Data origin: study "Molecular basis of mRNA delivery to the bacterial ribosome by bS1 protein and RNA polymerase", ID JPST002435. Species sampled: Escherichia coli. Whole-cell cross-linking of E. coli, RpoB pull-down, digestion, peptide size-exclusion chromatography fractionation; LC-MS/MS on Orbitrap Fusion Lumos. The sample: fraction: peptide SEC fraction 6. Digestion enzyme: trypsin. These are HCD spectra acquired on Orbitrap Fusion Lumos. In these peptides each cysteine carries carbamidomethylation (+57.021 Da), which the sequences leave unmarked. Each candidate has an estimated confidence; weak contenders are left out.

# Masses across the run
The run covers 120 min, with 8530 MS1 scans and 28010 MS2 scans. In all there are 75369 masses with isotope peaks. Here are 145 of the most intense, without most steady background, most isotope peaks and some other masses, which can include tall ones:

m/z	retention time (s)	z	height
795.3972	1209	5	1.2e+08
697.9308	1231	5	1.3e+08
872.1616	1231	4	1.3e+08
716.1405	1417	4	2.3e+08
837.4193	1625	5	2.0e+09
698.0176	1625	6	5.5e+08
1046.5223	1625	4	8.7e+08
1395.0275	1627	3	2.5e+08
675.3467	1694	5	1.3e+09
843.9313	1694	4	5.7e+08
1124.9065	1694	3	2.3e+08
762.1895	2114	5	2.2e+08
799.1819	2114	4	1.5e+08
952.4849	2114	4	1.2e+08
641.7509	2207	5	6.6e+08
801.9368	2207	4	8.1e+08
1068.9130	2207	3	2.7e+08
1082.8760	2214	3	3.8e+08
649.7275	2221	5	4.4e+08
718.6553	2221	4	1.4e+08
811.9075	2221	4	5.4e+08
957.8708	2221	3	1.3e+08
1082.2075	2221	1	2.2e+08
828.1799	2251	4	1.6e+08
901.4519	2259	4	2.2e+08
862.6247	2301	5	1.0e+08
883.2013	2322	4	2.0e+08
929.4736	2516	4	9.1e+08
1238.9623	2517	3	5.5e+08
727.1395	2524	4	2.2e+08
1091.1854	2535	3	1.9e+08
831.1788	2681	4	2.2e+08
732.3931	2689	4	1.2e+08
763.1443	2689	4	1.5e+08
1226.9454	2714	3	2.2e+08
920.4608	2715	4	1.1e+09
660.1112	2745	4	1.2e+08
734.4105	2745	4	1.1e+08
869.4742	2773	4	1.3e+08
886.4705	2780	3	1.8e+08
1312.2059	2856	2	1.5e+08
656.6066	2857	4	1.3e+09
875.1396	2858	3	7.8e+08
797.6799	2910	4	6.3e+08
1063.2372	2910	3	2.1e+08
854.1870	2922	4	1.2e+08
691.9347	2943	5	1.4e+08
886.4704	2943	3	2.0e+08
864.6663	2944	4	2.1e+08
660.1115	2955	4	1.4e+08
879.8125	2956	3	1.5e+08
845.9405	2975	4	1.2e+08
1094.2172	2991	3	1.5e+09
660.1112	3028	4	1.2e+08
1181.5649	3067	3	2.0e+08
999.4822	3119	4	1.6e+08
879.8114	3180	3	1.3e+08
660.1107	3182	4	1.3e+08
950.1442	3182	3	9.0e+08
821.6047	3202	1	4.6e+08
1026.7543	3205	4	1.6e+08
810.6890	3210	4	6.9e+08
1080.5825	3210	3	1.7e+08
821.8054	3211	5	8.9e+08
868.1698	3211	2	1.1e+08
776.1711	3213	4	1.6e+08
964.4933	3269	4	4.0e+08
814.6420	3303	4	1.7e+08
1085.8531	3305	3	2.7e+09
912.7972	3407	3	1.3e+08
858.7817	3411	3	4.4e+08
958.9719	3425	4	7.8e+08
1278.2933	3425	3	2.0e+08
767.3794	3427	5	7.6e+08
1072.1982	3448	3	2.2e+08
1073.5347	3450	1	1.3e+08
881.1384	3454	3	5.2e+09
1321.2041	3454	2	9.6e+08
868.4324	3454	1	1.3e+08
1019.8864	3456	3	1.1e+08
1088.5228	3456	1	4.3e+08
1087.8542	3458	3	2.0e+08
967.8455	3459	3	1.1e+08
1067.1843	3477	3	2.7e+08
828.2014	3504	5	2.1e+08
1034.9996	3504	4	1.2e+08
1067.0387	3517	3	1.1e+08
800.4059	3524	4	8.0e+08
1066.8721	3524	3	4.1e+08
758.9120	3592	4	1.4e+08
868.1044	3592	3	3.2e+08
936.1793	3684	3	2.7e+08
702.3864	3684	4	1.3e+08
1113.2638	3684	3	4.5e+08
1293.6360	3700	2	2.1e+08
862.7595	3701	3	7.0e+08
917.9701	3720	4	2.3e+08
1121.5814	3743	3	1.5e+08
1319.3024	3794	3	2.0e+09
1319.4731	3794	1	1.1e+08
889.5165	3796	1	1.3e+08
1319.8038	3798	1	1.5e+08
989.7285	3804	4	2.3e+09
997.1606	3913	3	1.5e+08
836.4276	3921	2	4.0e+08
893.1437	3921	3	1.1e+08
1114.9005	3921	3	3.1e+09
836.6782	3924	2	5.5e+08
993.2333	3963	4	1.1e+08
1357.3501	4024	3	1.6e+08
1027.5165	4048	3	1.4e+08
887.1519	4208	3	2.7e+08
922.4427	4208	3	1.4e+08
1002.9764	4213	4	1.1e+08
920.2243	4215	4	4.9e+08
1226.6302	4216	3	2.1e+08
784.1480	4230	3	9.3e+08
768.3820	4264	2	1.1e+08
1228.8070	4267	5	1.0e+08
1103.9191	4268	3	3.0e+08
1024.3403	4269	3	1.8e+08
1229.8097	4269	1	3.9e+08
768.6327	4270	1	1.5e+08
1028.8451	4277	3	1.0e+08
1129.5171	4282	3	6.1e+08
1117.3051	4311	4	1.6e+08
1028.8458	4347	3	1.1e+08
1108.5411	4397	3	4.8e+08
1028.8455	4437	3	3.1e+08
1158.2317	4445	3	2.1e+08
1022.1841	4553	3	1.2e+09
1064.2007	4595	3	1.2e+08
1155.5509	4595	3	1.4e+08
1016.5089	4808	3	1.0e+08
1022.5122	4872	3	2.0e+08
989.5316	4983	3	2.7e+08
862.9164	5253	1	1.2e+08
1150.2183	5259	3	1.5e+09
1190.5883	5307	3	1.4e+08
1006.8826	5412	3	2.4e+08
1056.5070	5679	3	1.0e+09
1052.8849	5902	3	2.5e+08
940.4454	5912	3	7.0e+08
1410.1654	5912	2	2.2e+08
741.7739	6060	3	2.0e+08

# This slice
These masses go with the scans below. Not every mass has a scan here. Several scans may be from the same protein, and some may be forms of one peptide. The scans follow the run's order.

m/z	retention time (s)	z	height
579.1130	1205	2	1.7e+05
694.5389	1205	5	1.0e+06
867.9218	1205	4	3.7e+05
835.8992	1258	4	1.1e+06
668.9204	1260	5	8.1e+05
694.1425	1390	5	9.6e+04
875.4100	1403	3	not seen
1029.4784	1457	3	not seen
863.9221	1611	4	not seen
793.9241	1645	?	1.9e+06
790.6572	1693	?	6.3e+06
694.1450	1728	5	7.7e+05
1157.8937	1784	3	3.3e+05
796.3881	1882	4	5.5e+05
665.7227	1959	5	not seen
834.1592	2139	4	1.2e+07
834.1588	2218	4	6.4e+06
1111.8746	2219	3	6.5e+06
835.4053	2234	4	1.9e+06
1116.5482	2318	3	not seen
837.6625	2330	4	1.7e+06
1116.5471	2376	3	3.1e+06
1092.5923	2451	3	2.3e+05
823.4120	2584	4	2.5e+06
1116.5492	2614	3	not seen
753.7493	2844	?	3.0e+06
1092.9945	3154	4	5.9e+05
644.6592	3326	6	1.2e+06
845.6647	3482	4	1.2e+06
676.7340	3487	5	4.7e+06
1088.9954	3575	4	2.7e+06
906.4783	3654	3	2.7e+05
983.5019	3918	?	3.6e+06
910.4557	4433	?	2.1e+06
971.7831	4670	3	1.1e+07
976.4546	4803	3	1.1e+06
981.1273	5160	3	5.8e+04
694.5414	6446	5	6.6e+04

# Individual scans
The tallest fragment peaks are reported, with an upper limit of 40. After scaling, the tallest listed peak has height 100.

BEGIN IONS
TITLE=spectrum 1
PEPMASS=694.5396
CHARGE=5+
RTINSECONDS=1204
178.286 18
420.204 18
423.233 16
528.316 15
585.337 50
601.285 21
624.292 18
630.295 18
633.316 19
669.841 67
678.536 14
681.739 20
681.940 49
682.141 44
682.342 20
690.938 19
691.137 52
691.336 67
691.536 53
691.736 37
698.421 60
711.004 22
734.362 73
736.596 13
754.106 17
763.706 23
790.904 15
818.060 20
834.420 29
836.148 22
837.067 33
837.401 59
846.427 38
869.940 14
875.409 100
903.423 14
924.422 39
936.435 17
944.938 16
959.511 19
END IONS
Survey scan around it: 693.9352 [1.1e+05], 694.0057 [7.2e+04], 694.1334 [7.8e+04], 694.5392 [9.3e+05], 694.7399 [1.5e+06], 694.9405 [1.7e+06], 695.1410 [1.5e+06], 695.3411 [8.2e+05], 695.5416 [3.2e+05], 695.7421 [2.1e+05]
Call: KTNLAGLM[Oxidation]DGYFHHEASIEGGQHLNVNVMNR, probability 99%
From: Formate acetyltransferase 1 (pflB, P09373)
What each peak is:
| m/z | ion |
|---|---|
| 420.204 | y3 |
| 633.316 | y5 |
| 846.427 | y7 |
| 959.511 | y8 |
| 669.841 | y12^2 |
| 734.362 | y13^2 |
| 790.904 | y14^2 |
| 834.420 | y15^2 |
| 869.940 | y16^2 |
| 763.706 | y20^3 |
| 818.060 | y21^3 |
| 837.067 | y22^3 |
| 875.409 | y23^3 |
| 924.422 | y24^3 |
| 528.316 | b5 |
| 585.337 | b6 |
| 698.421 | b7 |
| 423.233 | b8^2 |
| 601.285 | b16^3 |
| 944.938 | b17^2 |
| 630.295 | b17^3 |
| 711.004 | b19^3 |
| 936.435 | b17-NH3^2 |
| 681.739 | precursor-CH4SO^5 |
| 690.938 | precursor-H2O^5 |
| 691.137 | precursor-NH3^5 |
| 681.940 | precursor-CH4SO^5+i |
| 682.141 | precursor-CH4SO^5+2i |
| 682.342 | precursor-CH4SO^5+3i |
| 691.336 | precursor-NH3^5+i |
| 691.536 | precursor-NH3^5+2i |
| 691.736 | precursor-NH3^5+3i |
| 837.401 | y22^3+i |

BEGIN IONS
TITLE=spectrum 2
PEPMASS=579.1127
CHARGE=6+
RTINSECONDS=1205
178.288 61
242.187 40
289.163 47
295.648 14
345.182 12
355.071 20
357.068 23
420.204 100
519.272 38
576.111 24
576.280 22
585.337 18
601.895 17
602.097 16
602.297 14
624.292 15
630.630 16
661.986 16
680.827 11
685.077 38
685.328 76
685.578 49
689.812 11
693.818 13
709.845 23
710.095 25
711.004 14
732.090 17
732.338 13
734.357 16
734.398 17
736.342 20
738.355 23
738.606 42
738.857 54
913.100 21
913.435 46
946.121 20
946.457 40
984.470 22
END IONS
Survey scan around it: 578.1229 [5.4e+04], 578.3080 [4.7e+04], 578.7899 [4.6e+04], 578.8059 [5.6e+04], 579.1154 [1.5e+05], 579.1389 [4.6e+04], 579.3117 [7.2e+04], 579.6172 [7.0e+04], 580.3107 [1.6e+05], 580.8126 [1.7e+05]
Call: no confident match

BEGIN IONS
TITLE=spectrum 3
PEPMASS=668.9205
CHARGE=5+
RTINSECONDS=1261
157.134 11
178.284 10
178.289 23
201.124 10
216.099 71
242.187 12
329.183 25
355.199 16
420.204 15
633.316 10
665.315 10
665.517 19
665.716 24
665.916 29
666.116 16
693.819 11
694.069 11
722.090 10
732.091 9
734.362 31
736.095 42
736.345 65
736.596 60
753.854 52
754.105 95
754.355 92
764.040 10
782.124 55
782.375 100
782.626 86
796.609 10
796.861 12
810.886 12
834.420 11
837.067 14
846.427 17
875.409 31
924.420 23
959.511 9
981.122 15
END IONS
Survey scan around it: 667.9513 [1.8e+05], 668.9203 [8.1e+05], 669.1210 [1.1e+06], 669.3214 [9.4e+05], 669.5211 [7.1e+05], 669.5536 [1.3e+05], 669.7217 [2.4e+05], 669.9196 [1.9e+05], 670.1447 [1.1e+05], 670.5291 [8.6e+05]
Compared with scan 1, the neutral mass is about 128.10 Da lighter. Shared peaks include that scan's y5, y7, y8, y13^2, y15^2, y22^3, y23^3 and y24^3.
Call: TNLAGLM[Oxidation]DGYFHHEASIEGGQHLNVNVMNR, probability 90%
From: Formate acetyltransferase 1 (pflB, P09373)
What each peak is:
| m/z | ion |
|---|---|
| 420.204 | y3 |
| 633.316 | y5 |
| 846.427 | y7 |
| 959.511 | y8 |
| 734.362 | y13^2 |
| 834.420 | y15^2 |
| 837.067 | y22^3 |
| 875.409 | y23^3 |
| 924.420 | y24^3 |
| 981.122 | y26^3 |
| 216.099 | b2 |
| 329.183 | b3 |
| 665.315 | precursor-H2O^5 |
| 665.517 | precursor-NH3^5 |
| 665.716 | precursor-NH3^5+i |
| 665.916 | precursor-NH3^5+2i |
| 666.116 | precursor-NH3^5+3i |

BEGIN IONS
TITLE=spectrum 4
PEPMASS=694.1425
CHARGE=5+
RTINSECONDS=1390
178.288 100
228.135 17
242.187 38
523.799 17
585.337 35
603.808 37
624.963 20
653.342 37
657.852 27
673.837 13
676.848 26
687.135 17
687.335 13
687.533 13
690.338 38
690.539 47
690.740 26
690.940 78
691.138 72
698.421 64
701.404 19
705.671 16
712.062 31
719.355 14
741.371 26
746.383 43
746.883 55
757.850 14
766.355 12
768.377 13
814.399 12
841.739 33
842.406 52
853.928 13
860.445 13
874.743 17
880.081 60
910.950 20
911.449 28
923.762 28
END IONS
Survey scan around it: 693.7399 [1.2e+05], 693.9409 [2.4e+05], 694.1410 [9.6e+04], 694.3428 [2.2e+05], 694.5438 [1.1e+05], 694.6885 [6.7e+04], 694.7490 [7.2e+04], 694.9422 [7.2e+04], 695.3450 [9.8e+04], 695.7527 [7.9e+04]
Call: KTNLAGLMDGYFHHEASIEGGQHLNVNVMNR[Methyl], probability 35%
From: Formate acetyltransferase 1 (pflB, P09373), if the peptide is right
What each peak is:
| m/z | ion |
|---|---|
| 860.445 | y7 |
| 676.848 | y12^2 |
| 741.371 | y13^2 |
| 719.355 | y19^3 |
| 768.377 | y20^3 |
| 841.739 | y22^3 |
| 880.081 | y23^3 |
| 923.762 | y24^3 |
| 585.337 | b6 |
| 698.421 | b7 |
| 624.963 | b17^3 |
| 705.671 | b19^3 |
| 690.539 | precursor-H2O^5 |
| 690.740 | precursor-NH3^5 |
| 690.940 | precursor-NH3^5+i |
| 691.138 | precursor-NH3^5+2i |

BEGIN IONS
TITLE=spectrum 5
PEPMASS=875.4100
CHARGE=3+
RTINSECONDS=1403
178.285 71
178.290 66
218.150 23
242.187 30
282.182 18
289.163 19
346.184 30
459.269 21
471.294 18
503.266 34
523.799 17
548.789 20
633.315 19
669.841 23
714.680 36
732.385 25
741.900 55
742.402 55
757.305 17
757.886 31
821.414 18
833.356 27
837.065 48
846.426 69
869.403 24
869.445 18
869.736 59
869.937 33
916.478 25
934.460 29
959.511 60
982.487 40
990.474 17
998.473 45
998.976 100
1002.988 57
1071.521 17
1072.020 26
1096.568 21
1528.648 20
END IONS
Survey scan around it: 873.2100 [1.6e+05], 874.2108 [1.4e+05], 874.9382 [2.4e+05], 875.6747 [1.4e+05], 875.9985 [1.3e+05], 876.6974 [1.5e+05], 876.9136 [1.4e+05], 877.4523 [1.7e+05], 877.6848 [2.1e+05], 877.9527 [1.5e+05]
Against scan 3, the neutral mass is about 716.36 Da lighter. Shared peaks include that scan's y5, y7, y8 and y22^3.
Call: DGYFHHEASIEGGQHLNVNVMNR, probability 99%
From: Formate acetyltransferase 1 (pflB, P09373)
What each peak is:
| m/z | ion |
|---|---|
| 289.163 | y2 |
| 633.315 | y5 |
| 732.385 | y6 |
| 846.426 | y7 |
| 959.511 | y8 |
| 1096.568 | y9 |
| 548.789 | y9^2 |
| 669.841 | y12^2 |
| 869.937 | y16^2 |
| 934.460 | y17^2 |
| 1002.988 | y18^2 |
| 1071.521 | y19^2 |
| 837.065 | y22^3 |
| 757.305 | b6 |
| 1528.648 | b14 |
| 833.356 | b15^2 |
| 869.403 | precursor-H2O^3 |
| 869.736 | precursor-NH3^3 |
| 1072.020 | y19^2+i |

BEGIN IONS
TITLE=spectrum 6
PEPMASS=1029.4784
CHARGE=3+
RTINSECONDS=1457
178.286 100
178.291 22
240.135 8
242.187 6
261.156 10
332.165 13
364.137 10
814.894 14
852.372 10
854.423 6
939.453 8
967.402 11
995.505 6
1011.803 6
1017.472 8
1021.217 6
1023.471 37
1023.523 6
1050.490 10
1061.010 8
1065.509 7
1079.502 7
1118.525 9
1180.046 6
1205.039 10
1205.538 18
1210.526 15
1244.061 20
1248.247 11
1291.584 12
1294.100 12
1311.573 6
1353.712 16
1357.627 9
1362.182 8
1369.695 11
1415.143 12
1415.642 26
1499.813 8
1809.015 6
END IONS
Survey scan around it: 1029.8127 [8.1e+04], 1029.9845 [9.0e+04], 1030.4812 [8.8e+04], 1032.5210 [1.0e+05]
Call: EKDGAVEAEDRVTIDFTGSVDGEEFEGGK, probability 90%
From: Trigger factor (tig, P0A851)
What each peak is:
| m/z | ion |
|---|---|
| 261.156 | y3 |
| 852.372 | y8 |
| 967.402 | y9 |
| 1210.526 | y12 |
| 1311.573 | y13 |
| 1079.502 | y20^2 |
| 1244.061 | y23^2 |
| 1357.627 | y26^2 |
| 1415.143 | y27^2 |
| 814.894 | b15^2 |
| 240.135 | b2-H2O |
| 1023.471 | precursor-H2O^3 |
| 1415.642 | y27^2+i |

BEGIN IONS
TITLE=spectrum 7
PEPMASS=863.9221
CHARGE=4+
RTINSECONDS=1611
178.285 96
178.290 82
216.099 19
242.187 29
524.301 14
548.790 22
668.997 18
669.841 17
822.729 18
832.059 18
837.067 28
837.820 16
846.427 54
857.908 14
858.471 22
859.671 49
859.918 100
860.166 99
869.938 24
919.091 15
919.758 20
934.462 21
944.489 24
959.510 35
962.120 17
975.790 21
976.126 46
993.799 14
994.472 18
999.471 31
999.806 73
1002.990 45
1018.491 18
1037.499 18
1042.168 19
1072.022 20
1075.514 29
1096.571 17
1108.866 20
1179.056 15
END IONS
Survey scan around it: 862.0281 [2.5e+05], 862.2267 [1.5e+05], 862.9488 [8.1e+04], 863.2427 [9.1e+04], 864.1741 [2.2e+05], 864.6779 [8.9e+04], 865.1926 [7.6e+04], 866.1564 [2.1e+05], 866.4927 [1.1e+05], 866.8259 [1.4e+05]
Compared with scan 1, this peptide measures about 16.00 Da lighter. The peaks in common include that scan's y7, y8, y12^2, y16^2 and y22^3. Moved by the same mass, divided by the ion's charge: scan 1's y24^3 to 919.091.
Call: KTNLAGLMDGYFHHEASIEGGQHLNVNVMNR, probability 90%
From: Formate acetyltransferase 1 (pflB, P09373)
What each peak is:
| m/z | ion |
|---|---|
| 846.427 | y7 |
| 959.510 | y8 |
| 1096.571 | y9 |
| 548.790 | y9^2 |
| 669.841 | y12^2 |
| 869.938 | y16^2 |
| 934.462 | y17^2 |
| 1002.990 | y18^2 |
| 668.997 | y18^3 |
| 837.067 | y22^3 |
| 919.091 | y24^3 |
| 975.790 | y26^3 |
| 999.471 | y27^3 |
| 1108.866 | y30^3 |
| 944.489 | b9 |
| 857.908 | b15^2 |
| 1179.056 | b22^2 |
| 832.059 | b23^3 |
| 994.472 | y18-NH3^2 |
| 859.671 | precursor-NH3^4 |
| 859.918 | precursor-NH3^4+i |
| 860.166 | precursor-NH3^4+2i |
| 976.126 | y26^3+i |
| 999.806 | y27^3+i |

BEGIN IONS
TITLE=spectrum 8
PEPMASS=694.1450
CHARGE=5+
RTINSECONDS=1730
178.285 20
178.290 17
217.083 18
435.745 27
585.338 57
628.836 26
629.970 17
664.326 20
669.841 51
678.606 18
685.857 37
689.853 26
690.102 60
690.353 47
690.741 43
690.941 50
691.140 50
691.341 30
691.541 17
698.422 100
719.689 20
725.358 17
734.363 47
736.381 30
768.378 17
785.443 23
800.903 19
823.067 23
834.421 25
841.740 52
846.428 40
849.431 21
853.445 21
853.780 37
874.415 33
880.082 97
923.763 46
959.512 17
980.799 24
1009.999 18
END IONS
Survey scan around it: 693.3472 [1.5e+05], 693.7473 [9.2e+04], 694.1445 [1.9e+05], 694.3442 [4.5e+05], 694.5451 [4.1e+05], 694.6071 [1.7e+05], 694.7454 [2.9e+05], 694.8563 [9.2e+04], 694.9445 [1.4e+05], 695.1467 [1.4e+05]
Call: KTNLAGLMDGYFHHE[Methyl]ASIEGGQHLNVNVMNR, probability 35%
From: Formate acetyltransferase 1 (pflB, P09373), if the peptide is right
What each peak is:
| m/z | ion |
|---|---|
| 846.428 | y7 |
| 959.512 | y8 |
| 669.841 | y12^2 |
| 734.363 | y13^2 |
| 834.421 | y15^2 |
| 1009.999 | y18^2 |
| 768.378 | y20^3 |
| 841.740 | y22^3 |
| 880.082 | y23^3 |
| 923.763 | y24^3 |
| 585.338 | b6 |
| 698.422 | b7 |
| 725.358 | y13-H2O^2 |
| 690.741 | precursor-NH3^5 |
| 690.941 | precursor-NH3^5+i |
| 691.140 | precursor-NH3^5+2i |
| 691.341 | precursor-NH3^5+3i |

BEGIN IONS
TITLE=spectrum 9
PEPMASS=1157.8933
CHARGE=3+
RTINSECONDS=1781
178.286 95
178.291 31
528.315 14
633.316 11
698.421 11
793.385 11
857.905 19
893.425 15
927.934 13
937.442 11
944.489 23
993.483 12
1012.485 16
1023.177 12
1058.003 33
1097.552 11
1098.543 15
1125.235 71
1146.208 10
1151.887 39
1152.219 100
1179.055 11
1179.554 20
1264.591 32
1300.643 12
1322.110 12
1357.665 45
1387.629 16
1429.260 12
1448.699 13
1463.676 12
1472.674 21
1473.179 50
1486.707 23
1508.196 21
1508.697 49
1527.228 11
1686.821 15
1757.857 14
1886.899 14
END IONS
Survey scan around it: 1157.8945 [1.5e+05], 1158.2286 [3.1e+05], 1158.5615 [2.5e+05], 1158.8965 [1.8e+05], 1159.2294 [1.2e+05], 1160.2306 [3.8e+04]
Call: KTNLAGLMDGYFHHEASIEGGQHLNVNVM[Oxidation]NR selected as M+3, probability 30%; or KTNLAGLMDGYFHHEASIEGGQH[Oxidation]LNVNVMNR selected as M+3, probability 15%; or KTNLAGLMDGYFHHEASIEGGQHLNVN[Deamidated]VM[Oxidation]NR selected as M+2, probability 15%; or KTNLAGLMDGYFHHEASIEGGQHLN[Deamidated]VNVM[Oxidation]NR selected as M+2, probability 15%
From: Formate acetyltransferase 1 (pflB, P09373), if the peptide is right
What each peak is (top candidate):
| m/z | ion |
|---|---|
| 528.315 | b5 |
| 698.421 | b7 |
| 944.489 | b9 |
| 1448.699 | b13 |
| 793.385 | b14^2 |
| 857.905 | b15^2 |
| 893.425 | b16^2 |
| 993.483 | b18^2 |
| 1058.003 | b19^2 |
| 1179.055 | b22^2 |
| 927.934 | b17-H2O^2 |
| 1179.554 | b22^2+i |

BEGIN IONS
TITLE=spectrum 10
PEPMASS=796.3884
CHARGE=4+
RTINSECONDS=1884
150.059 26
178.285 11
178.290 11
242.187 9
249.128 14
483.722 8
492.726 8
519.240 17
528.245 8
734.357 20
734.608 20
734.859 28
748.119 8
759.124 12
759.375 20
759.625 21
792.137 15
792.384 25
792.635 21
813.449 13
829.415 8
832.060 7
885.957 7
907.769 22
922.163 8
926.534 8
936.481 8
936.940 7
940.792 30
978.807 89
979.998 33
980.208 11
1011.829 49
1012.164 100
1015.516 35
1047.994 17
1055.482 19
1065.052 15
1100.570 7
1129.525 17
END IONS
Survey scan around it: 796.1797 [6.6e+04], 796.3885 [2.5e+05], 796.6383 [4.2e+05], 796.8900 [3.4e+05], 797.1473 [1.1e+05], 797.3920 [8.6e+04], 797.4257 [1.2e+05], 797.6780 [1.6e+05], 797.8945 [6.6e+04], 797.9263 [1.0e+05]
Call: KTNLAGLMDGYFHHEASIEGGQHLNVNVM, probability 65%
From: Formate acetyltransferase 1 (pflB, P09373), if the peptide is right
What each peak is:
| m/z | ion |
|---|---|
| 150.059 | y1 |
| 249.128 | y2 |
| 936.940 | b17^2 |
| 832.060 | b23^3 |
| 907.769 | b25^3 |
| 940.792 | b26^3 |
| 978.807 | b27^3 |
| 1011.829 | b28^3 |
| 792.137 | precursor-NH3^4 |
| 792.384 | precursor-NH3^4+i |
| 792.635 | precursor-NH3^4+2i |
| 1012.164 | b28^3+i |

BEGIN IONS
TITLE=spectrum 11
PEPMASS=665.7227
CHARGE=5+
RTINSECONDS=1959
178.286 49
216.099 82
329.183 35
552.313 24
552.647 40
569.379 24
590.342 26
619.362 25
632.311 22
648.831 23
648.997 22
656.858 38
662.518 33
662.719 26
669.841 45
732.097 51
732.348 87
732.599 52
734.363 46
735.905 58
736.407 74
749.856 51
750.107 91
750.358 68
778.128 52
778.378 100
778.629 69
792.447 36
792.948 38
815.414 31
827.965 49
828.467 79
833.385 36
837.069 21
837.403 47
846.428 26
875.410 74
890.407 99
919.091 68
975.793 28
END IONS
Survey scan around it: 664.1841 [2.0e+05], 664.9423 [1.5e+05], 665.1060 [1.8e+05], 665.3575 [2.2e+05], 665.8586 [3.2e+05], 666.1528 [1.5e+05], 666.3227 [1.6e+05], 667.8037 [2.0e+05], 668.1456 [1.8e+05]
Compared with scan 3, the neutral mass is about 15.99 Da lighter. Recurring here: scan 3's b2, b3, y7, y13^2, y22^3 and y23^3. Moved by the same mass, divided by the ion's charge: scan 3's y24^3 to 919.091, y26^3 to 975.793.
Call: TNLAGLMDGYFHHEASIEGGQHLNVNVMNR, probability 90%
From: Formate acetyltransferase 1 (pflB, P09373)
What each peak is:
| m/z | ion |
|---|---|
| 846.428 | y7 |
| 669.841 | y12^2 |
| 734.363 | y13^2 |
| 837.069 | y22^3 |
| 875.410 | y23^3 |
| 919.091 | y24^3 |
| 975.793 | y26^3 |
| 216.099 | b2 |
| 329.183 | b3 |
| 552.313 | b6-H2O |
| 837.403 | y22^3+i |

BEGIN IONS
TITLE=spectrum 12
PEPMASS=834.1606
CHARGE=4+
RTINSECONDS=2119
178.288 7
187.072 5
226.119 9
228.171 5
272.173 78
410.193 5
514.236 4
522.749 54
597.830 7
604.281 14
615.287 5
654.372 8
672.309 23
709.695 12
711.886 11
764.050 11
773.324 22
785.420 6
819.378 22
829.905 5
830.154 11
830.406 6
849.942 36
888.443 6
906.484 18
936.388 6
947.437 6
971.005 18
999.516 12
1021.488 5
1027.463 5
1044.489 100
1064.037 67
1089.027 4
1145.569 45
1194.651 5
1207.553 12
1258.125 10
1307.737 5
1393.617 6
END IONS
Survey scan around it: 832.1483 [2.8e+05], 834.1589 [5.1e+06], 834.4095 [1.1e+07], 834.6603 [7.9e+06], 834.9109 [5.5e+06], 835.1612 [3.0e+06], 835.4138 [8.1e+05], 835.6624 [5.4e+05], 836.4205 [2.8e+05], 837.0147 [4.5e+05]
Call: VKPIRDEDGLAIDFEIEGEYPQFGNNDPR, probability 99%
From: Formate acetyltransferase 1 (pflB, P09373)
What each peak is:
| m/z | ion |
|---|---|
| 272.173 | y2 |
| 615.287 | y5 |
| 672.309 | y6 |
| 819.378 | y7 |
| 410.193 | y7^2 |
| 947.437 | y8 |
| 1044.489 | y9 |
| 522.749 | y9^2 |
| 1207.553 | y10 |
| 604.281 | y10^2 |
| 1393.617 | y12 |
| 228.171 | b2 |
| 1194.651 | b11 |
| 597.830 | b11^2 |
| 1307.737 | b12 |
| 654.372 | b12^2 |
| 711.886 | b13^2 |
| 785.420 | b14^2 |
| 849.942 | b15^2 |
| 906.484 | b16^2 |
| 971.005 | b17^2 |
| 999.516 | b18^2 |
| 1064.037 | b19^2 |
| 709.695 | b19^3 |
| 1145.569 | b20^2 |
| 764.050 | b20^3 |
| 1258.125 | b22^2 |
| 1021.488 | b27^3 |
| 1027.463 | y9-NH3 |
| 514.236 | y9-NH3^2 |
| 829.905 | precursor-NH3^4 |
| 187.072 | int EG |
| 226.119 | int PQ |
| 830.154 | precursor-NH3^4+i |
| 830.406 | precursor-NH3^4+2i |

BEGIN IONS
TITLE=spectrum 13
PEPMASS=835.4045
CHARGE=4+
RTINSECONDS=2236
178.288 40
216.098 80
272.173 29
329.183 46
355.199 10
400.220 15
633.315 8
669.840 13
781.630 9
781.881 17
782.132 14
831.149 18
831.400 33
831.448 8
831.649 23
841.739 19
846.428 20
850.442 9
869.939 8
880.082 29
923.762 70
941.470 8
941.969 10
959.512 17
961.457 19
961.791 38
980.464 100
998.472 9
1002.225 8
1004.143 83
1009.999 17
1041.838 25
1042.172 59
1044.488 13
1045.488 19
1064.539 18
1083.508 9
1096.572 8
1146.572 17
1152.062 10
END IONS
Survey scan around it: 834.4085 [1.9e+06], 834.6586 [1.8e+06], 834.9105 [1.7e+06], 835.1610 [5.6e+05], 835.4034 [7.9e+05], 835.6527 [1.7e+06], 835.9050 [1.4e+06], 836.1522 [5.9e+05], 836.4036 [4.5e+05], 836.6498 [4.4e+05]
Relative to scan 11, the neutral mass is about 14.01 Da heavier. Shared peaks include scan 11's b2, b3, y7 and y12^2. Moved by the same mass, divided by the ion's charge: scan 11's y22^3 to 841.739, y23^3 to 880.082, y24^3 to 923.762, y26^3 to 980.464.
Call: TNLAGLMDGYFHHE[Methyl]ASIEGGQHLNVNVMNR, probability 75%; or TNLAGLMDGYFHHEASIE[Methyl]GGQHLNVNVMNR, probability 10%
The doubt is over which residue is modified.
From: Formate acetyltransferase 1 (pflB, P09373)
What each peak is (top candidate):
| m/z | ion |
|---|---|
| 633.315 | y5 |
| 846.428 | y7 |
| 959.512 | y8 |
| 1096.572 | y9 |
| 669.840 | y12^2 |
| 869.939 | y16^2 |
| 941.470 | y17^2 |
| 1009.999 | y18^2 |
| 1152.062 | y20^2 |
| 841.739 | y22^3 |
| 880.082 | y23^3 |
| 923.762 | y24^3 |
| 961.457 | y25^3 |
| 980.464 | y26^3 |
| 1004.143 | y27^3 |
| 1041.838 | y28^3 |
| 781.630 | y28^4 |
| 216.098 | b2 |
| 329.183 | b3 |
| 400.220 | b4 |
| 831.149 | precursor-NH3^4 |
| 781.881 | y28^4+i |
| 782.132 | y28^4+2i |
| 831.400 | precursor-NH3^4+i |
| 831.649 | precursor-NH3^4+2i |
| 941.969 | y17^2+i |
| 961.791 | y25^3+i |
| 1042.172 | y28^3+i |

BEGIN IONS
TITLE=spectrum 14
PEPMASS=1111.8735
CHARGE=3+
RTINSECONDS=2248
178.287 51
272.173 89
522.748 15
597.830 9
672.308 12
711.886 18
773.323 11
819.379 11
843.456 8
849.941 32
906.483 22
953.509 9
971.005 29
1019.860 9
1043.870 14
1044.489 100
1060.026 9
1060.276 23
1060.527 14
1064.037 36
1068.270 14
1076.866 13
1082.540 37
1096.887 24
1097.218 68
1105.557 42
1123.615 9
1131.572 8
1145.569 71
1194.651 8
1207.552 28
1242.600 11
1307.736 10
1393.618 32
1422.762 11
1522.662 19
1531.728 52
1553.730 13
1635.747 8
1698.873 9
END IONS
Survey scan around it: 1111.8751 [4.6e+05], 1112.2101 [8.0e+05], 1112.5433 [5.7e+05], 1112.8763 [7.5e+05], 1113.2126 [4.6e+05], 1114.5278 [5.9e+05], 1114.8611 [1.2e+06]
The same neutral mass as scan 12, in a different charge state, but 2 min later. The peaks in common include scan 12's b20^2, y2, y6, y7, y9, y9^2, y10 and y12.
Call: VKPIRDEDGLAIDFEIEGEYPQFGNNDPR, probability 99%
From: Formate acetyltransferase 1 (pflB, P09373)
What each peak is:
| m/z | ion |
|---|---|
| 272.173 | y2 |
| 672.308 | y6 |
| 819.379 | y7 |
| 1044.489 | y9 |
| 522.748 | y9^2 |
| 1207.552 | y10 |
| 1393.618 | y12 |
| 1522.662 | y13 |
| 1635.747 | y14 |
| 1553.730 | y27^2 |
| 953.509 | b8 |
| 1123.615 | b10 |
| 1194.651 | b11 |
| 597.830 | b11^2 |
| 1307.736 | b12 |
| 1422.762 | b13 |
| 711.886 | b13^2 |
| 1698.873 | b15 |
| 849.941 | b15^2 |
| 906.483 | b16^2 |
| 971.005 | b17^2 |
| 1064.037 | b19^2 |
| 1145.569 | b20^2 |
| 1531.728 | b27^2 |

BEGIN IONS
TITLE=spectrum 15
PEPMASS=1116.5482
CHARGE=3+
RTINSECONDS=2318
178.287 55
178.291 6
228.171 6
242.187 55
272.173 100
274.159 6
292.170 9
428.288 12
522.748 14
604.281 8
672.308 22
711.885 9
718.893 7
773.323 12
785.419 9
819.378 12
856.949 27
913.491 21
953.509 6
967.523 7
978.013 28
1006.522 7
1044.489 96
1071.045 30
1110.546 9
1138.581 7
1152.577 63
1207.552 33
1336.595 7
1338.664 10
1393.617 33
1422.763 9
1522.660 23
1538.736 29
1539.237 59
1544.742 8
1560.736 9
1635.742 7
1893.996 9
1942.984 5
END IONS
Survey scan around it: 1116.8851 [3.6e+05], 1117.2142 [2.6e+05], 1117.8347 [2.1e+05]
Call: VKPIRDEDGLAIDFE[Methyl]IEGEYPQFGNNDPR, probability 40%
From: Formate acetyltransferase 1 (pflB, P09373), if the peptide is right
What each peak is:
| m/z | ion |
|---|---|
| 272.173 | y2 |
| 672.308 | y6 |
| 819.378 | y7 |
| 1044.489 | y9 |
| 522.748 | y9^2 |
| 1207.552 | y10 |
| 604.281 | y10^2 |
| 1336.595 | y11 |
| 1393.617 | y12 |
| 1522.660 | y13 |
| 1635.742 | y14 |
| 1560.736 | y27^2 |
| 228.171 | b2 |
| 953.509 | b8 |
| 1422.763 | b13 |
| 711.885 | b13^2 |
| 785.419 | b14^2 |
| 856.949 | b15^2 |
| 913.491 | b16^2 |
| 978.013 | b17^2 |
| 1006.522 | b18^2 |
| 1071.045 | b19^2 |
| 1152.577 | b20^2 |
| 1338.664 | b23^2 |
| 1538.736 | b27^2 |
| 1110.546 | precursor-H2O^3 |
| 1539.237 | b27^2+i |

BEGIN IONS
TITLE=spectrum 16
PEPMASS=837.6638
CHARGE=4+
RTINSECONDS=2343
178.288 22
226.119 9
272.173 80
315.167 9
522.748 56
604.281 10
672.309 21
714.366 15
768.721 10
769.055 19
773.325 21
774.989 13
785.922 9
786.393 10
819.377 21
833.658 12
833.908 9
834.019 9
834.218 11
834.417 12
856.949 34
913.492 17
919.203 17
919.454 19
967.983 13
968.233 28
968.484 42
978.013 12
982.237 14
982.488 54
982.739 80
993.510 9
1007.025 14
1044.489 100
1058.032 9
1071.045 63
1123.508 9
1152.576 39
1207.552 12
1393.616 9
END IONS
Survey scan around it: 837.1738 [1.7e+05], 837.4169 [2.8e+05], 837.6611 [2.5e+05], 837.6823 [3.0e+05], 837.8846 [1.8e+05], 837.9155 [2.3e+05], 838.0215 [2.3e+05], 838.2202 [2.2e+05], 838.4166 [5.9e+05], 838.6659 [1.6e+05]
Call: VKPIRDEDGLAIDFE[Methyl]IEGEYPQFGNNDPR, probability 10%; or VKPIRDE[Methyl]DGLAIDFEIEGEYPQFGNNDPR, probability 10%; or VKPIRDEDGLAID[Methyl]FEIEGEYPQFGNNDPR, probability 5%
The doubt is over which residue is modified.
From: Formate acetyltransferase 1 (pflB, P09373), if the peptide is right
What each peak is (top candidate):
| m/z | ion |
|---|---|
| 272.173 | y2 |
| 672.309 | y6 |
| 819.377 | y7 |
| 1044.489 | y9 |
| 522.748 | y9^2 |
| 1207.552 | y10 |
| 604.281 | y10^2 |
| 1393.616 | y12 |
| 856.949 | b15^2 |
| 913.492 | b16^2 |
| 978.013 | b17^2 |
| 1071.045 | b19^2 |
| 714.366 | b19^3 |
| 1152.576 | b20^2 |
| 768.721 | b20^3 |
| 993.510 | b9-NH3 |
| 226.119 | int PQ |
| 769.055 | b20^3+i |

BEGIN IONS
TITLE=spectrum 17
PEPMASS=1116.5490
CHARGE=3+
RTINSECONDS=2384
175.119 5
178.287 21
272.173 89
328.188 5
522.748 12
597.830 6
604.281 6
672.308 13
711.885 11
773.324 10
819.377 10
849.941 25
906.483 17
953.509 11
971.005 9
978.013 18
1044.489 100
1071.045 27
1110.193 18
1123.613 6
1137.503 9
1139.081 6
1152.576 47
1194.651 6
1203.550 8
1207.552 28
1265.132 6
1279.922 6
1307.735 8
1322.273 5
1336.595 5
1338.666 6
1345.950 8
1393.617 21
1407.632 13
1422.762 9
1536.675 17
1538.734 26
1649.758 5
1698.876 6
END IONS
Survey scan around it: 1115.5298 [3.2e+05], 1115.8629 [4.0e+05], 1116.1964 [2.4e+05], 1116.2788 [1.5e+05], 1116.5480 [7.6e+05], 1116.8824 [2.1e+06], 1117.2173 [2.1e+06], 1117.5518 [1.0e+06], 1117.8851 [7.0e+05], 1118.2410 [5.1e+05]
Relative to scan 12, the neutral mass is about 14.01 Da heavier. Recurring here: scan 12's y2, y6, y7, y9, y9^2, y10, y10^2 and y12. Shifted by that mass, divided by the ion's charge: that scan's b17^2 to 978.013, b19^2 to 1071.045, b20^2 to 1152.576, b22^2 to 1265.132.
Call: VKPIRDEDGLAIDFEIE[Methyl]GEYPQFGNNDPR, probability 80%; or VKPIRDEDGLAIDFEIEGE[Methyl]YPQFGNNDPR, probability 5%
The doubt is over which residue is modified.
From: Formate acetyltransferase 1 (pflB, P09373)
What each peak is (top candidate):
| m/z | ion |
|---|---|
| 175.119 | y1 |
| 272.173 | y2 |
| 672.308 | y6 |
| 819.377 | y7 |
| 1044.489 | y9 |
| 522.748 | y9^2 |
| 1207.552 | y10 |
| 604.281 | y10^2 |
| 1336.595 | y11 |
| 1393.617 | y12 |
| 1536.675 | y13 |
| 1649.758 | y14 |
| 953.509 | b8 |
| 1123.613 | b10 |
| 1194.651 | b11 |
| 597.830 | b11^2 |
| 1307.735 | b12 |
| 1422.762 | b13 |
| 711.885 | b13^2 |
| 1698.876 | b15 |
| 849.941 | b15^2 |
| 906.483 | b16^2 |
| 978.013 | b17^2 |
| 1071.045 | b19^2 |
| 1152.576 | b20^2 |
| 1265.132 | b22^2 |
| 1338.666 | b23^2 |
| 1538.734 | b27^2 |

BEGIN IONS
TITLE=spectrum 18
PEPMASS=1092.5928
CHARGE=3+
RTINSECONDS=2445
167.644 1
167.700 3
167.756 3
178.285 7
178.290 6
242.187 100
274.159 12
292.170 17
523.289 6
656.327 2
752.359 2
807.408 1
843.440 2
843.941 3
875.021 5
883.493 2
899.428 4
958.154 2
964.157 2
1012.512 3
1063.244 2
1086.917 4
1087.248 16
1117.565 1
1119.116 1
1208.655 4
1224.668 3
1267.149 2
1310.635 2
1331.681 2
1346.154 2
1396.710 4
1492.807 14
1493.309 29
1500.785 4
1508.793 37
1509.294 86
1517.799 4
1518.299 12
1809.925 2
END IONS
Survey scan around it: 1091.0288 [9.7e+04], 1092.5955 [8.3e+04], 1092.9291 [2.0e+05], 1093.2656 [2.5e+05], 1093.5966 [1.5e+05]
Call: ILENGEVKPLDVKVGDIVIFNDGYGVKSEK selected as M+1, probability 35%; or ILENGEVKPLDVKVGDIVIFN[Deamidated]DGYGVKSEK, probability 5%
A deamidated peptide is hard to tell from a heavier isotope of the unmodified one.
From: Co-chaperonin GroES (groES, P0A6G1), if the peptide is right
What each peak is (top candidate):
| m/z | ion |
|---|---|
| 656.327 | b6 |
| 883.493 | b8 |
| 1208.655 | b11 |
| 1224.668 | b23-NH3^2 |

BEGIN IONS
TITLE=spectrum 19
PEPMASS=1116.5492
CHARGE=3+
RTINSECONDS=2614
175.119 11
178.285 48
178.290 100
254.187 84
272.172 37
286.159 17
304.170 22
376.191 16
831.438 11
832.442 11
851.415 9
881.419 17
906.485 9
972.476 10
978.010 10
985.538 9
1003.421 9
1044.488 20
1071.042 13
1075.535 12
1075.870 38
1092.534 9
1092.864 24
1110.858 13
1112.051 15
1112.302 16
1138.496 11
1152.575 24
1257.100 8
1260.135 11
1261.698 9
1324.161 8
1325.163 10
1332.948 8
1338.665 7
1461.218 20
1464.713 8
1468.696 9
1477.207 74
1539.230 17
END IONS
Call: no confident match

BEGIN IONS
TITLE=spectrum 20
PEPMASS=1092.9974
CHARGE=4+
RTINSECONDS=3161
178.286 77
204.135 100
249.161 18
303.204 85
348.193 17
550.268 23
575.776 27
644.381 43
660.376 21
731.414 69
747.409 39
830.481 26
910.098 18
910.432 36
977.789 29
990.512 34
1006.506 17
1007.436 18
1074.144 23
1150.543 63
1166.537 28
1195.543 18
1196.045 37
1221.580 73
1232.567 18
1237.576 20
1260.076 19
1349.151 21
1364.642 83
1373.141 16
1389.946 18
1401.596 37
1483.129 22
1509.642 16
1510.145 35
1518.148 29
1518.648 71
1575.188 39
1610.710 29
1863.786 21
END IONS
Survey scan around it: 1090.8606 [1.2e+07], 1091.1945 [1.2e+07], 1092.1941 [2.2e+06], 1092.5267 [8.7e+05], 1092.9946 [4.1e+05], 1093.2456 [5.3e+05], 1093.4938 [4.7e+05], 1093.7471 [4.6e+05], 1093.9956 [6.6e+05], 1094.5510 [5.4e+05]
Call: VSIDTSSLQYENDDLM[Oxidation]RPDFNNDDYAIACCVSPMIVGK, probability 60%
From: Formate acetyltransferase 1 (pflB, P09373), if the peptide is right
What each peak is:
| m/z | ion |
|---|---|
| 204.135 | y2 |
| 303.204 | y3 |
| 644.381 | y6 |
| 731.414 | y7 |
| 830.481 | y8 |
| 990.512 | y9 |
| 1150.543 | y10 |
| 575.776 | y10^2 |
| 1221.580 | y11 |
| 1518.148 | b26^2 |
| 1509.642 | b26-NH3^2 |
| 348.193 | int YAI |
| 1510.145 | b26-NH3^2+i |
| 1518.648 | b26^2+i |

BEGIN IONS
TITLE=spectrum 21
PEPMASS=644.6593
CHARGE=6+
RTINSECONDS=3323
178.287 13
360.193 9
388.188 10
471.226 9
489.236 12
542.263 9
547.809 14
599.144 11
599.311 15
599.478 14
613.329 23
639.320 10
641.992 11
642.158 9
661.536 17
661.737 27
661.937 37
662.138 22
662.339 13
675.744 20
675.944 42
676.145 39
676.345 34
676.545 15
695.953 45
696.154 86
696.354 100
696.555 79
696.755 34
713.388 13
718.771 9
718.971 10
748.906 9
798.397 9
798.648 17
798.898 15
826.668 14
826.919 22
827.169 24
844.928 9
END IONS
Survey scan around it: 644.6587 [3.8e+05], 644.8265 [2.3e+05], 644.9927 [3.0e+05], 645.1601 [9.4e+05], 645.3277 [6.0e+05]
Call: [Gln->pyro-Glu]-QYITALNIIHYMHDKYSYEASLMALHDRDVIR, probability 60%
From: Formate acetyltransferase 1 (pflB, P09373), if the peptide is right
What each peak is:
| m/z | ion |
|---|---|
| 547.809 | y9^2 |
| 613.329 | y10^2 |
| 713.388 | y12^2 |
| 748.906 | y13^2 |
| 388.188 | b3 |
| 489.236 | b4 |
| 471.226 | b4-H2O |
| 542.263 | b5-H2O |
| 360.193 | a3 |

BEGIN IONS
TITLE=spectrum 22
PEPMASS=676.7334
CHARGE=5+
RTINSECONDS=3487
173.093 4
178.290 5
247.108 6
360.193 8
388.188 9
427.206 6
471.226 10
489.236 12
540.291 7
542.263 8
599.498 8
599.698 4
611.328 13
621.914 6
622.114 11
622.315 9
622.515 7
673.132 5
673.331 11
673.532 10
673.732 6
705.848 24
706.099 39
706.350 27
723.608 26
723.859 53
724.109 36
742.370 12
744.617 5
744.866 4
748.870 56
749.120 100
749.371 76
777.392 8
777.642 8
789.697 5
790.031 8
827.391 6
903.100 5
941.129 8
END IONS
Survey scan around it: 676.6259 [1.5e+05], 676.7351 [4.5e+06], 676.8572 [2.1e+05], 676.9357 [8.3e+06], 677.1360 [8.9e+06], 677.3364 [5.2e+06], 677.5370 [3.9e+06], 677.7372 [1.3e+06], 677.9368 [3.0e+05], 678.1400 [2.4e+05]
Call: [Gln->pyro-Glu]-QYITALNIIHYMHDKYSYEASLMALHDR, probability 90%
From: Formate acetyltransferase 1 (pflB, P09373)
What each peak is:
| m/z | ion |
|---|---|
| 427.206 | y3 |
| 540.291 | y4 |
| 611.328 | y5 |
| 742.370 | y6 |
| 827.391 | y20^3 |
| 903.100 | y22^3 |
| 621.914 | y26^5 |
| 388.188 | b3 |
| 489.236 | b4 |
| 471.226 | b4-H2O |
| 542.263 | b5-H2O |
| 247.108 | a2 |
| 360.193 | a3 |
| 673.132 | precursor-H2O^5 |
| 673.331 | precursor-NH3^5 |
| 622.114 | y26^5+i |
| 622.315 | y26^5+2i |
| 622.515 | y26^5+3i |
| 673.532 | precursor-NH3^5+i |
| 673.732 | precursor-NH3^5+2i |

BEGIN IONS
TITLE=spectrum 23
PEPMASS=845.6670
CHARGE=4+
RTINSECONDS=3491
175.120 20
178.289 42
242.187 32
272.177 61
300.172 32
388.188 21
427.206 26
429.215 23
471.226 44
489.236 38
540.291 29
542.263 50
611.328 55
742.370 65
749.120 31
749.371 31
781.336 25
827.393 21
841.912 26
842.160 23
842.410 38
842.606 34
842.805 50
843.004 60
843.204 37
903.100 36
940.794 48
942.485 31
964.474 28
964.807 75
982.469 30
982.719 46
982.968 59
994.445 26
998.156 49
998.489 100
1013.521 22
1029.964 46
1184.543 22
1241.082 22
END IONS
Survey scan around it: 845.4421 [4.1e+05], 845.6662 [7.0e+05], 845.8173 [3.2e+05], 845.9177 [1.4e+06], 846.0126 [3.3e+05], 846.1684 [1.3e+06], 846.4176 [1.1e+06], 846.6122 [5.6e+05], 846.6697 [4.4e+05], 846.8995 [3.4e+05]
Same neutral mass as scan 22, at another charge and at about the same time. The peaks in common include that scan's b3, b4, y3, y4, y5, y6, y20^3 and y22^3.
Call: [Gln->pyro-Glu]-QYITALNIIHYMHDKYSYEASLMALHDR, probability 90%
From: Formate acetyltransferase 1 (pflB, P09373)
What each peak is:
| m/z | ion |
|---|---|
| 175.120 | y1 |
| 427.206 | y3 |
| 540.291 | y4 |
| 611.328 | y5 |
| 742.370 | y6 |
| 942.485 | y8 |
| 1013.521 | y9 |
| 842.410 | y14^2 |
| 827.393 | y20^3 |
| 903.100 | y22^3 |
| 940.794 | y23^3 |
| 964.474 | y24^3 |
| 998.156 | y25^3 |
| 388.188 | b3 |
| 489.236 | b4 |
| 471.226 | b4-H2O |
| 542.263 | b5-H2O |
| 964.807 | y24^3+i |
| 998.489 | y25^3+i |

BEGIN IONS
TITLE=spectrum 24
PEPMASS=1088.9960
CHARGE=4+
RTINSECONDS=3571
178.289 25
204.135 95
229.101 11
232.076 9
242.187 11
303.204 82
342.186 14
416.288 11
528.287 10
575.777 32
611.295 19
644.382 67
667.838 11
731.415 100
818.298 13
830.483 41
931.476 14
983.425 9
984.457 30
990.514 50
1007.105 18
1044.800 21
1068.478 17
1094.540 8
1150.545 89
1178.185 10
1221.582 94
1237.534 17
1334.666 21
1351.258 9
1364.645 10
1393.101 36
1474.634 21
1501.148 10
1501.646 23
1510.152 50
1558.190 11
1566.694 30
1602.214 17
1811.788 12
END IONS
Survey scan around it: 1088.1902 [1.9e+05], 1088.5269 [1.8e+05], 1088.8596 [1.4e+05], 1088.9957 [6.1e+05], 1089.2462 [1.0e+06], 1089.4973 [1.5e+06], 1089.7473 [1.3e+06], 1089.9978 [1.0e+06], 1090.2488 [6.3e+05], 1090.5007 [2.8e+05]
Call: VSIDTSSLQYENDDLMRPDFNNDDYAIACCVSPMIVGK, probability 90%
From: Formate acetyltransferase 1 (pflB, P09373)
What each peak is:
| m/z | ion |
|---|---|
| 204.135 | y2 |
| 303.204 | y3 |
| 416.288 | y4 |
| 644.382 | y6 |
| 731.415 | y7 |
| 830.483 | y8 |
| 990.514 | y9 |
| 1150.545 | y10 |
| 575.777 | y10^2 |
| 1221.582 | y11 |
| 611.295 | y11^2 |
| 1334.666 | y12 |
| 667.838 | y12^2 |
| 931.476 | b9 |
| 1094.540 | b10 |
| 984.457 | b17^2 |
| 1393.101 | b24^2 |
| 1474.634 | b25^2 |
| 1510.152 | b26^2 |
| 1566.694 | b27^2 |
| 1602.214 | b28^2 |
| 1501.148 | b26-H2O^2 |
| 1501.646 | b26-NH3^2 |
| 1558.190 | b27-NH3^2 |
| 229.101 | int PM |
| 232.076 | int AC |
| 342.186 | int PMI |

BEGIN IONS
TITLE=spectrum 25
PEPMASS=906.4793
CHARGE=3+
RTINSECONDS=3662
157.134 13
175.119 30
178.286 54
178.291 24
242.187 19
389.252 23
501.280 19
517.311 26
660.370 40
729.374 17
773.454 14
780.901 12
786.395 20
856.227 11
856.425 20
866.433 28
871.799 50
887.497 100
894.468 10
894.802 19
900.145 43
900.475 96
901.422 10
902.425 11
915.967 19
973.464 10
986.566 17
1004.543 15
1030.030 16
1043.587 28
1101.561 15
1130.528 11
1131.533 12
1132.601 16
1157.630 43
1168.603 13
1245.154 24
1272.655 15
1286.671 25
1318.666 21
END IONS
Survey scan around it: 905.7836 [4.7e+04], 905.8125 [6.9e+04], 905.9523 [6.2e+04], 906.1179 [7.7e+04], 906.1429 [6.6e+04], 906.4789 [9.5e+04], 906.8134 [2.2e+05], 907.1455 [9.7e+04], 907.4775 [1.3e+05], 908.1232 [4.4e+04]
Call: DKLAQFTSLQADLENGVNLE[Methyl]QTIR, probability 90%
From: Formate acetyltransferase 1 (pflB, P09373)
What each peak is:
| m/z | ion |
|---|---|
| 175.119 | y1 |
| 389.252 | y3 |
| 517.311 | y4 |
| 660.370 | y5 |
| 773.454 | y6 |
| 887.497 | y7 |
| 986.566 | y8 |
| 1043.587 | y9 |
| 1157.630 | y10 |
| 1286.671 | y11 |
| 1004.543 | b9 |
| 1132.601 | b10 |
| 1318.666 | b12 |
| 780.901 | b14^2 |
| 866.433 | b16^2 |
| 915.967 | b17^2 |
| 900.475 | precursor-H2O^3 |
| 242.187 | int KL |

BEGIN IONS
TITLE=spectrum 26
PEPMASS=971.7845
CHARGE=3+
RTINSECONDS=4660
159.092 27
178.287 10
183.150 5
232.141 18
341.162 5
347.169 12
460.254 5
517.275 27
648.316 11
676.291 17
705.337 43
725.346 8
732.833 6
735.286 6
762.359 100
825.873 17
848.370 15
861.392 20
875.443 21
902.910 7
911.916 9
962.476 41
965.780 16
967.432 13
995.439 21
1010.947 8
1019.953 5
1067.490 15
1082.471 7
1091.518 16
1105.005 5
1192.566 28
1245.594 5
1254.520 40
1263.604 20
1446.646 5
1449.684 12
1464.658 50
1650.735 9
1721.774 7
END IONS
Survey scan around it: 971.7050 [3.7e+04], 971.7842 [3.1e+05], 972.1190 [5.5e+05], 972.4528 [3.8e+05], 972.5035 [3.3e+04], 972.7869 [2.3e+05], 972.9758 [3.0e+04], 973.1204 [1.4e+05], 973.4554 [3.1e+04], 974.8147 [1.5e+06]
Call: TPEYDELFSGDPIWATESIGGMGLDGR, probability 85%; or PTEYDELFSGDPIWATESIGGMGLDGR, probability 10%
The order of two neighbouring residues is in doubt.
From: Formate acetyltransferase 1 (pflB, P09373)
What each peak is (top candidate):
| m/z | ion |
|---|---|
| 232.141 | y2 |
| 347.169 | y3 |
| 460.254 | y4 |
| 517.275 | y5 |
| 648.316 | y6 |
| 705.337 | y7 |
| 762.359 | y8 |
| 875.443 | y9 |
| 962.476 | y10 |
| 1091.518 | y11 |
| 1192.566 | y12 |
| 1263.604 | y13 |
| 1449.684 | y14 |
| 725.346 | y14^2 |
| 735.286 | b6 |
| 848.370 | b7 |
| 995.439 | b8 |
| 1082.471 | b9 |
| 1254.520 | b11 |
| 1464.658 | b13 |
| 1650.735 | b14 |
| 1721.774 | b15 |
| 1245.594 | y13-H2O |
| 1446.646 | b13-H2O |
| 965.780 | precursor-H2O^3 |
| 159.092 | W immonium |

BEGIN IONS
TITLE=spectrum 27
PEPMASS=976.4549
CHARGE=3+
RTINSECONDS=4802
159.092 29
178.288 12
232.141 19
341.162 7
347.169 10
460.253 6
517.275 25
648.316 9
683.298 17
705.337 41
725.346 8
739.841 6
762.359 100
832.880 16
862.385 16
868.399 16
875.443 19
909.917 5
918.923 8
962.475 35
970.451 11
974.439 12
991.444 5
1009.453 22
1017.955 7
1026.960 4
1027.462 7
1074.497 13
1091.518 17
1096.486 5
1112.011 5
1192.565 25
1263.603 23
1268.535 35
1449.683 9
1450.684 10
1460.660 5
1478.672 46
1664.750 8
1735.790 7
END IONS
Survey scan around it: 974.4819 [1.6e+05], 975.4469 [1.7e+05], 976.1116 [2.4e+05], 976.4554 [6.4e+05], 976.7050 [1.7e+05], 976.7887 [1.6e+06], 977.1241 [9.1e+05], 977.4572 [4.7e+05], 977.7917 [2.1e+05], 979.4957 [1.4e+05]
Call: TPEYDE[Methyl]LFSGDPIWATESIGGMGLDGR, probability 35%; or TPE[Methyl]YDELFSGDPIWATESIGGMGLDGR, probability 35%; or TPEYD[Methyl]ELFSGDPIWATESIGGMGLDGR, probability 15%
The doubt is over which residue is modified.
From: Formate acetyltransferase 1 (pflB, P09373), if the peptide is right
What each peak is (top candidate):
| m/z | ion |
|---|---|
| 232.141 | y2 |
| 347.169 | y3 |
| 460.253 | y4 |
| 517.275 | y5 |
| 648.316 | y6 |
| 705.337 | y7 |
| 762.359 | y8 |
| 875.443 | y9 |
| 962.475 | y10 |
| 1091.518 | y11 |
| 1192.565 | y12 |
| 1263.603 | y13 |
| 1449.683 | y14 |
| 725.346 | y14^2 |
| 862.385 | b7 |
| 1009.453 | b8 |
| 1096.486 | b9 |
| 1268.535 | b11 |
| 1478.672 | b13 |
| 1664.750 | b14 |
| 1735.790 | b15 |
| 1074.497 | y11-NH3 |
| 991.444 | b8-H2O |
| 1460.660 | b13-H2O |
| 1450.684 | a13 |
| 970.451 | precursor-H2O^3 |
| 159.092 | W immonium |

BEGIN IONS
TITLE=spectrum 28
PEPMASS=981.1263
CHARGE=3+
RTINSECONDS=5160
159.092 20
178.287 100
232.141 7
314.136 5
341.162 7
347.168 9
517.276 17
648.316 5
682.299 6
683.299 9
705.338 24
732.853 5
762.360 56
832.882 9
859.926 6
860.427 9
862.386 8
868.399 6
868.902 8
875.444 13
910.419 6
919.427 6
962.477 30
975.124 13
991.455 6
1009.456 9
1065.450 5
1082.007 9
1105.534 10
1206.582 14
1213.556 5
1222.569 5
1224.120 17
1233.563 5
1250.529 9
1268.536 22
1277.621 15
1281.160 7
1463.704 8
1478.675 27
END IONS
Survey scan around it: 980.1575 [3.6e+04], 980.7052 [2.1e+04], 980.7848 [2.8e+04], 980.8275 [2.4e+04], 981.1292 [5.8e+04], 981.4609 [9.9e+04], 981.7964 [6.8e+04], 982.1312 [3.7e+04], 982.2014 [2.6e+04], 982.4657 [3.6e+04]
Call: TPE[Methyl]YDELFSGDPIWATE[Methyl]SIGGMGLDGR, probability 35%; or TPEYDE[Methyl]LFSGDPIWATE[Methyl]SIGGMGLDGR, probability 35%; or TPEYD[Methyl]ELFSGDPIWATE[Methyl]SIGGMGLDGR, probability 15%
The doubt is over which residue is modified.
From: Formate acetyltransferase 1 (pflB, P09373)
What each peak is (top candidate):
| m/z | ion |
|---|---|
| 232.141 | y2 |
| 347.168 | y3 |
| 517.276 | y5 |
| 648.316 | y6 |
| 705.338 | y7 |
| 762.360 | y8 |
| 875.444 | y9 |
| 962.477 | y10 |
| 1105.534 | y11 |
| 1206.582 | y12 |
| 1277.621 | y13 |
| 1463.704 | y14 |
| 862.386 | b7 |
| 1009.456 | b8 |
| 1268.536 | b11 |
| 1478.675 | b13 |
| 1250.529 | b11-H2O |
| 975.124 | precursor-H2O^3 |
| 159.092 | W immonium |

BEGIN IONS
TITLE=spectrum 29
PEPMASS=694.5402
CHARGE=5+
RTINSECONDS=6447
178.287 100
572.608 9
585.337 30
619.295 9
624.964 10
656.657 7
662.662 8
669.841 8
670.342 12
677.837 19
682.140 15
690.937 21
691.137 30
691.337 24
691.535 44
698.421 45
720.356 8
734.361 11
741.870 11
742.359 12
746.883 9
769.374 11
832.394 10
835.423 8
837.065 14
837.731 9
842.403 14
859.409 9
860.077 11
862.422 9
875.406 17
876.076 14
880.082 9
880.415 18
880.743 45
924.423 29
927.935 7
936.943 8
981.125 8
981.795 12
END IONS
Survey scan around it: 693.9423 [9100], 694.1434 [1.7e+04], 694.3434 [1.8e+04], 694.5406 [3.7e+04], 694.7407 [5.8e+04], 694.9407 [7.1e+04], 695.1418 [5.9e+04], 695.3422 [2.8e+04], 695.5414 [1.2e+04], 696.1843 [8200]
The same precursor as scan 1, but 87 min later. A modification may sit on another residue here, which would move the fragments between the two sites. Shared peaks include scan 1's b6, b7 and y24^3.
Call: KTNLAGLMDGYFHHEASIEGGQHLNVNVM[Oxidation]NR, probability 90%
From: Formate acetyltransferase 1 (pflB, P09373)
What each peak is:
| m/z | ion |
|---|---|
| 862.422 | y7 |
| 677.837 | y12^2 |
| 742.359 | y13^2 |
| 880.743 | y23^3 |
| 924.423 | y24^3 |
| 981.125 | y26^3 |
| 585.337 | b6 |
| 698.421 | b7 |
| 936.943 | b17^2 |
| 624.964 | b17^3 |
| 662.662 | b18^3 |
| 927.935 | b17-H2O^2 |
| 690.937 | precursor-H2O^5 |
| 691.137 | precursor-NH3^5 |
| 691.337 | precursor-NH3^5+i |
| 691.535 | precursor-NH3^5+2i |

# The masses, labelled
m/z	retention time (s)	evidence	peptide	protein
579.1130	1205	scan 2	not assigned	-
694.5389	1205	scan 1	KTNLAGLM[Oxidation]DGYFHHEASIEGGQHLNVNVMNR	pflB
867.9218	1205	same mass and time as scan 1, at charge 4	KTNLAGLM[Oxidation]DGYFHHEASIEGGQHLNVNVMNR	pflB
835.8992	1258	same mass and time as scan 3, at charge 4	TNLAGLM[Oxidation]DGYFHHEASIEGGQHLNVNVMNR	pflB
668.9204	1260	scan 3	TNLAGLM[Oxidation]DGYFHHEASIEGGQHLNVNVMNR	pflB
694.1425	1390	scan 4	KTNLAGLMDGYFHHEASIEGGQHLNVNVMNR[Methyl] (only a guess)	pflB, if the peptide is right
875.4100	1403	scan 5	DGYFHHEASIEGGQHLNVNVMNR	pflB
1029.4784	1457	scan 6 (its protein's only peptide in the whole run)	EKDGAVEAEDRVTIDFTGSVDGEEFEGGK	tig (rests on one peptide)
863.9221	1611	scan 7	KTNLAGLMDGYFHHEASIEGGQHLNVNVMNR	pflB
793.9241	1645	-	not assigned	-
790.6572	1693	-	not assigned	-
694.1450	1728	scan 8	KTNLAGLMDGYFHHE[Methyl]ASIEGGQHLNVNVMNR (only a guess)	pflB, if the peptide is right
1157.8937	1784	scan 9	KTNLAGLMDGYFHHEASIEGGQHLNVNVM[Oxidation]NR selected as M+3 (only a guess)	pflB, if the peptide is right
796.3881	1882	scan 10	KTNLAGLMDGYFHHEASIEGGQHLNVNVM (uncertain)	pflB, if the peptide is right
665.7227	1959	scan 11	TNLAGLMDGYFHHEASIEGGQHLNVNVMNR	pflB
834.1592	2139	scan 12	VKPIRDEDGLAIDFEIEGEYPQFGNNDPR	pflB
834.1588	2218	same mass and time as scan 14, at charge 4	VKPIRDEDGLAIDFEIEGEYPQFGNNDPR	pflB
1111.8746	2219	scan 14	VKPIRDEDGLAIDFEIEGEYPQFGNNDPR	pflB
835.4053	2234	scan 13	TNLAGLMDGYFHHE[Methyl]ASIEGGQHLNVNVMNR (site uncertain)	pflB
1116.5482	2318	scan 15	VKPIRDEDGLAIDFE[Methyl]IEGEYPQFGNNDPR (only a guess)	pflB, if the peptide is right
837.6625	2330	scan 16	VKPIRDEDGLAIDFE[Methyl]IEGEYPQFGNNDPR (only a guess)	pflB, if the peptide is right
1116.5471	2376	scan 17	VKPIRDEDGLAIDFEIE[Methyl]GEYPQFGNNDPR (site uncertain)	pflB
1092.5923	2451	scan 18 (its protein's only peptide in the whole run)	ILENGEVKPLDVKVGDIVIFNDGYGVKSEK selected as M+1 (only a guess)	groES, if the peptide is right (rests on one peptide)
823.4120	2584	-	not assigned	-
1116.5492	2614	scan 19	not assigned	-
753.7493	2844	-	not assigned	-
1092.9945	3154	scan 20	VSIDTSSLQYENDDLM[Oxidation]RPDFNNDDYAIACCVSPMIVGK (uncertain)	pflB, if the peptide is right
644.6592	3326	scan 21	[Gln->pyro-Glu]-QYITALNIIHYMHDKYSYEASLMALHDRDVIR (uncertain)	pflB, if the peptide is right
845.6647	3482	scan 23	[Gln->pyro-Glu]-QYITALNIIHYMHDKYSYEASLMALHDR	pflB
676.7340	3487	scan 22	[Gln->pyro-Glu]-QYITALNIIHYMHDKYSYEASLMALHDR	pflB
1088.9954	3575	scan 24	VSIDTSSLQYENDDLMRPDFNNDDYAIACCVSPMIVGK	pflB
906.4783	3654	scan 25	DKLAQFTSLQADLENGVNLE[Methyl]QTIR	pflB
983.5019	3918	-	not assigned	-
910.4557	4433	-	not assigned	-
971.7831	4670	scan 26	TPEYDELFSGDPIWATESIGGMGLDGR	pflB
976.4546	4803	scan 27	TPEYDE[Methyl]LFSGDPIWATESIGGMGLDGR (only a guess)	pflB, if the peptide is right
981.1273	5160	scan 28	TPE[Methyl]YDELFSGDPIWATE[Methyl]SIGGMGLDGR (site uncertain)	pflB
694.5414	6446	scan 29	KTNLAGLMDGYFHHEASIEGGQHLNVNVM[Oxidation]NR	pflB

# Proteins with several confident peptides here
- Scans 1, 3, 5, 7, 11, 12, 13, 14, 17, 22, 23, 24, 25, 26, 28 and 29: 8 peptides of Formate acetyltransferase 1 (pflB, P09373). These scans cover residues 196-219, 321-347, 391-428, 490-517, 545-573 and 683-713 of its 760 residues. Scans 4, 8, 9, 10, 15, 16, 20, 21 and 27 may belong here too.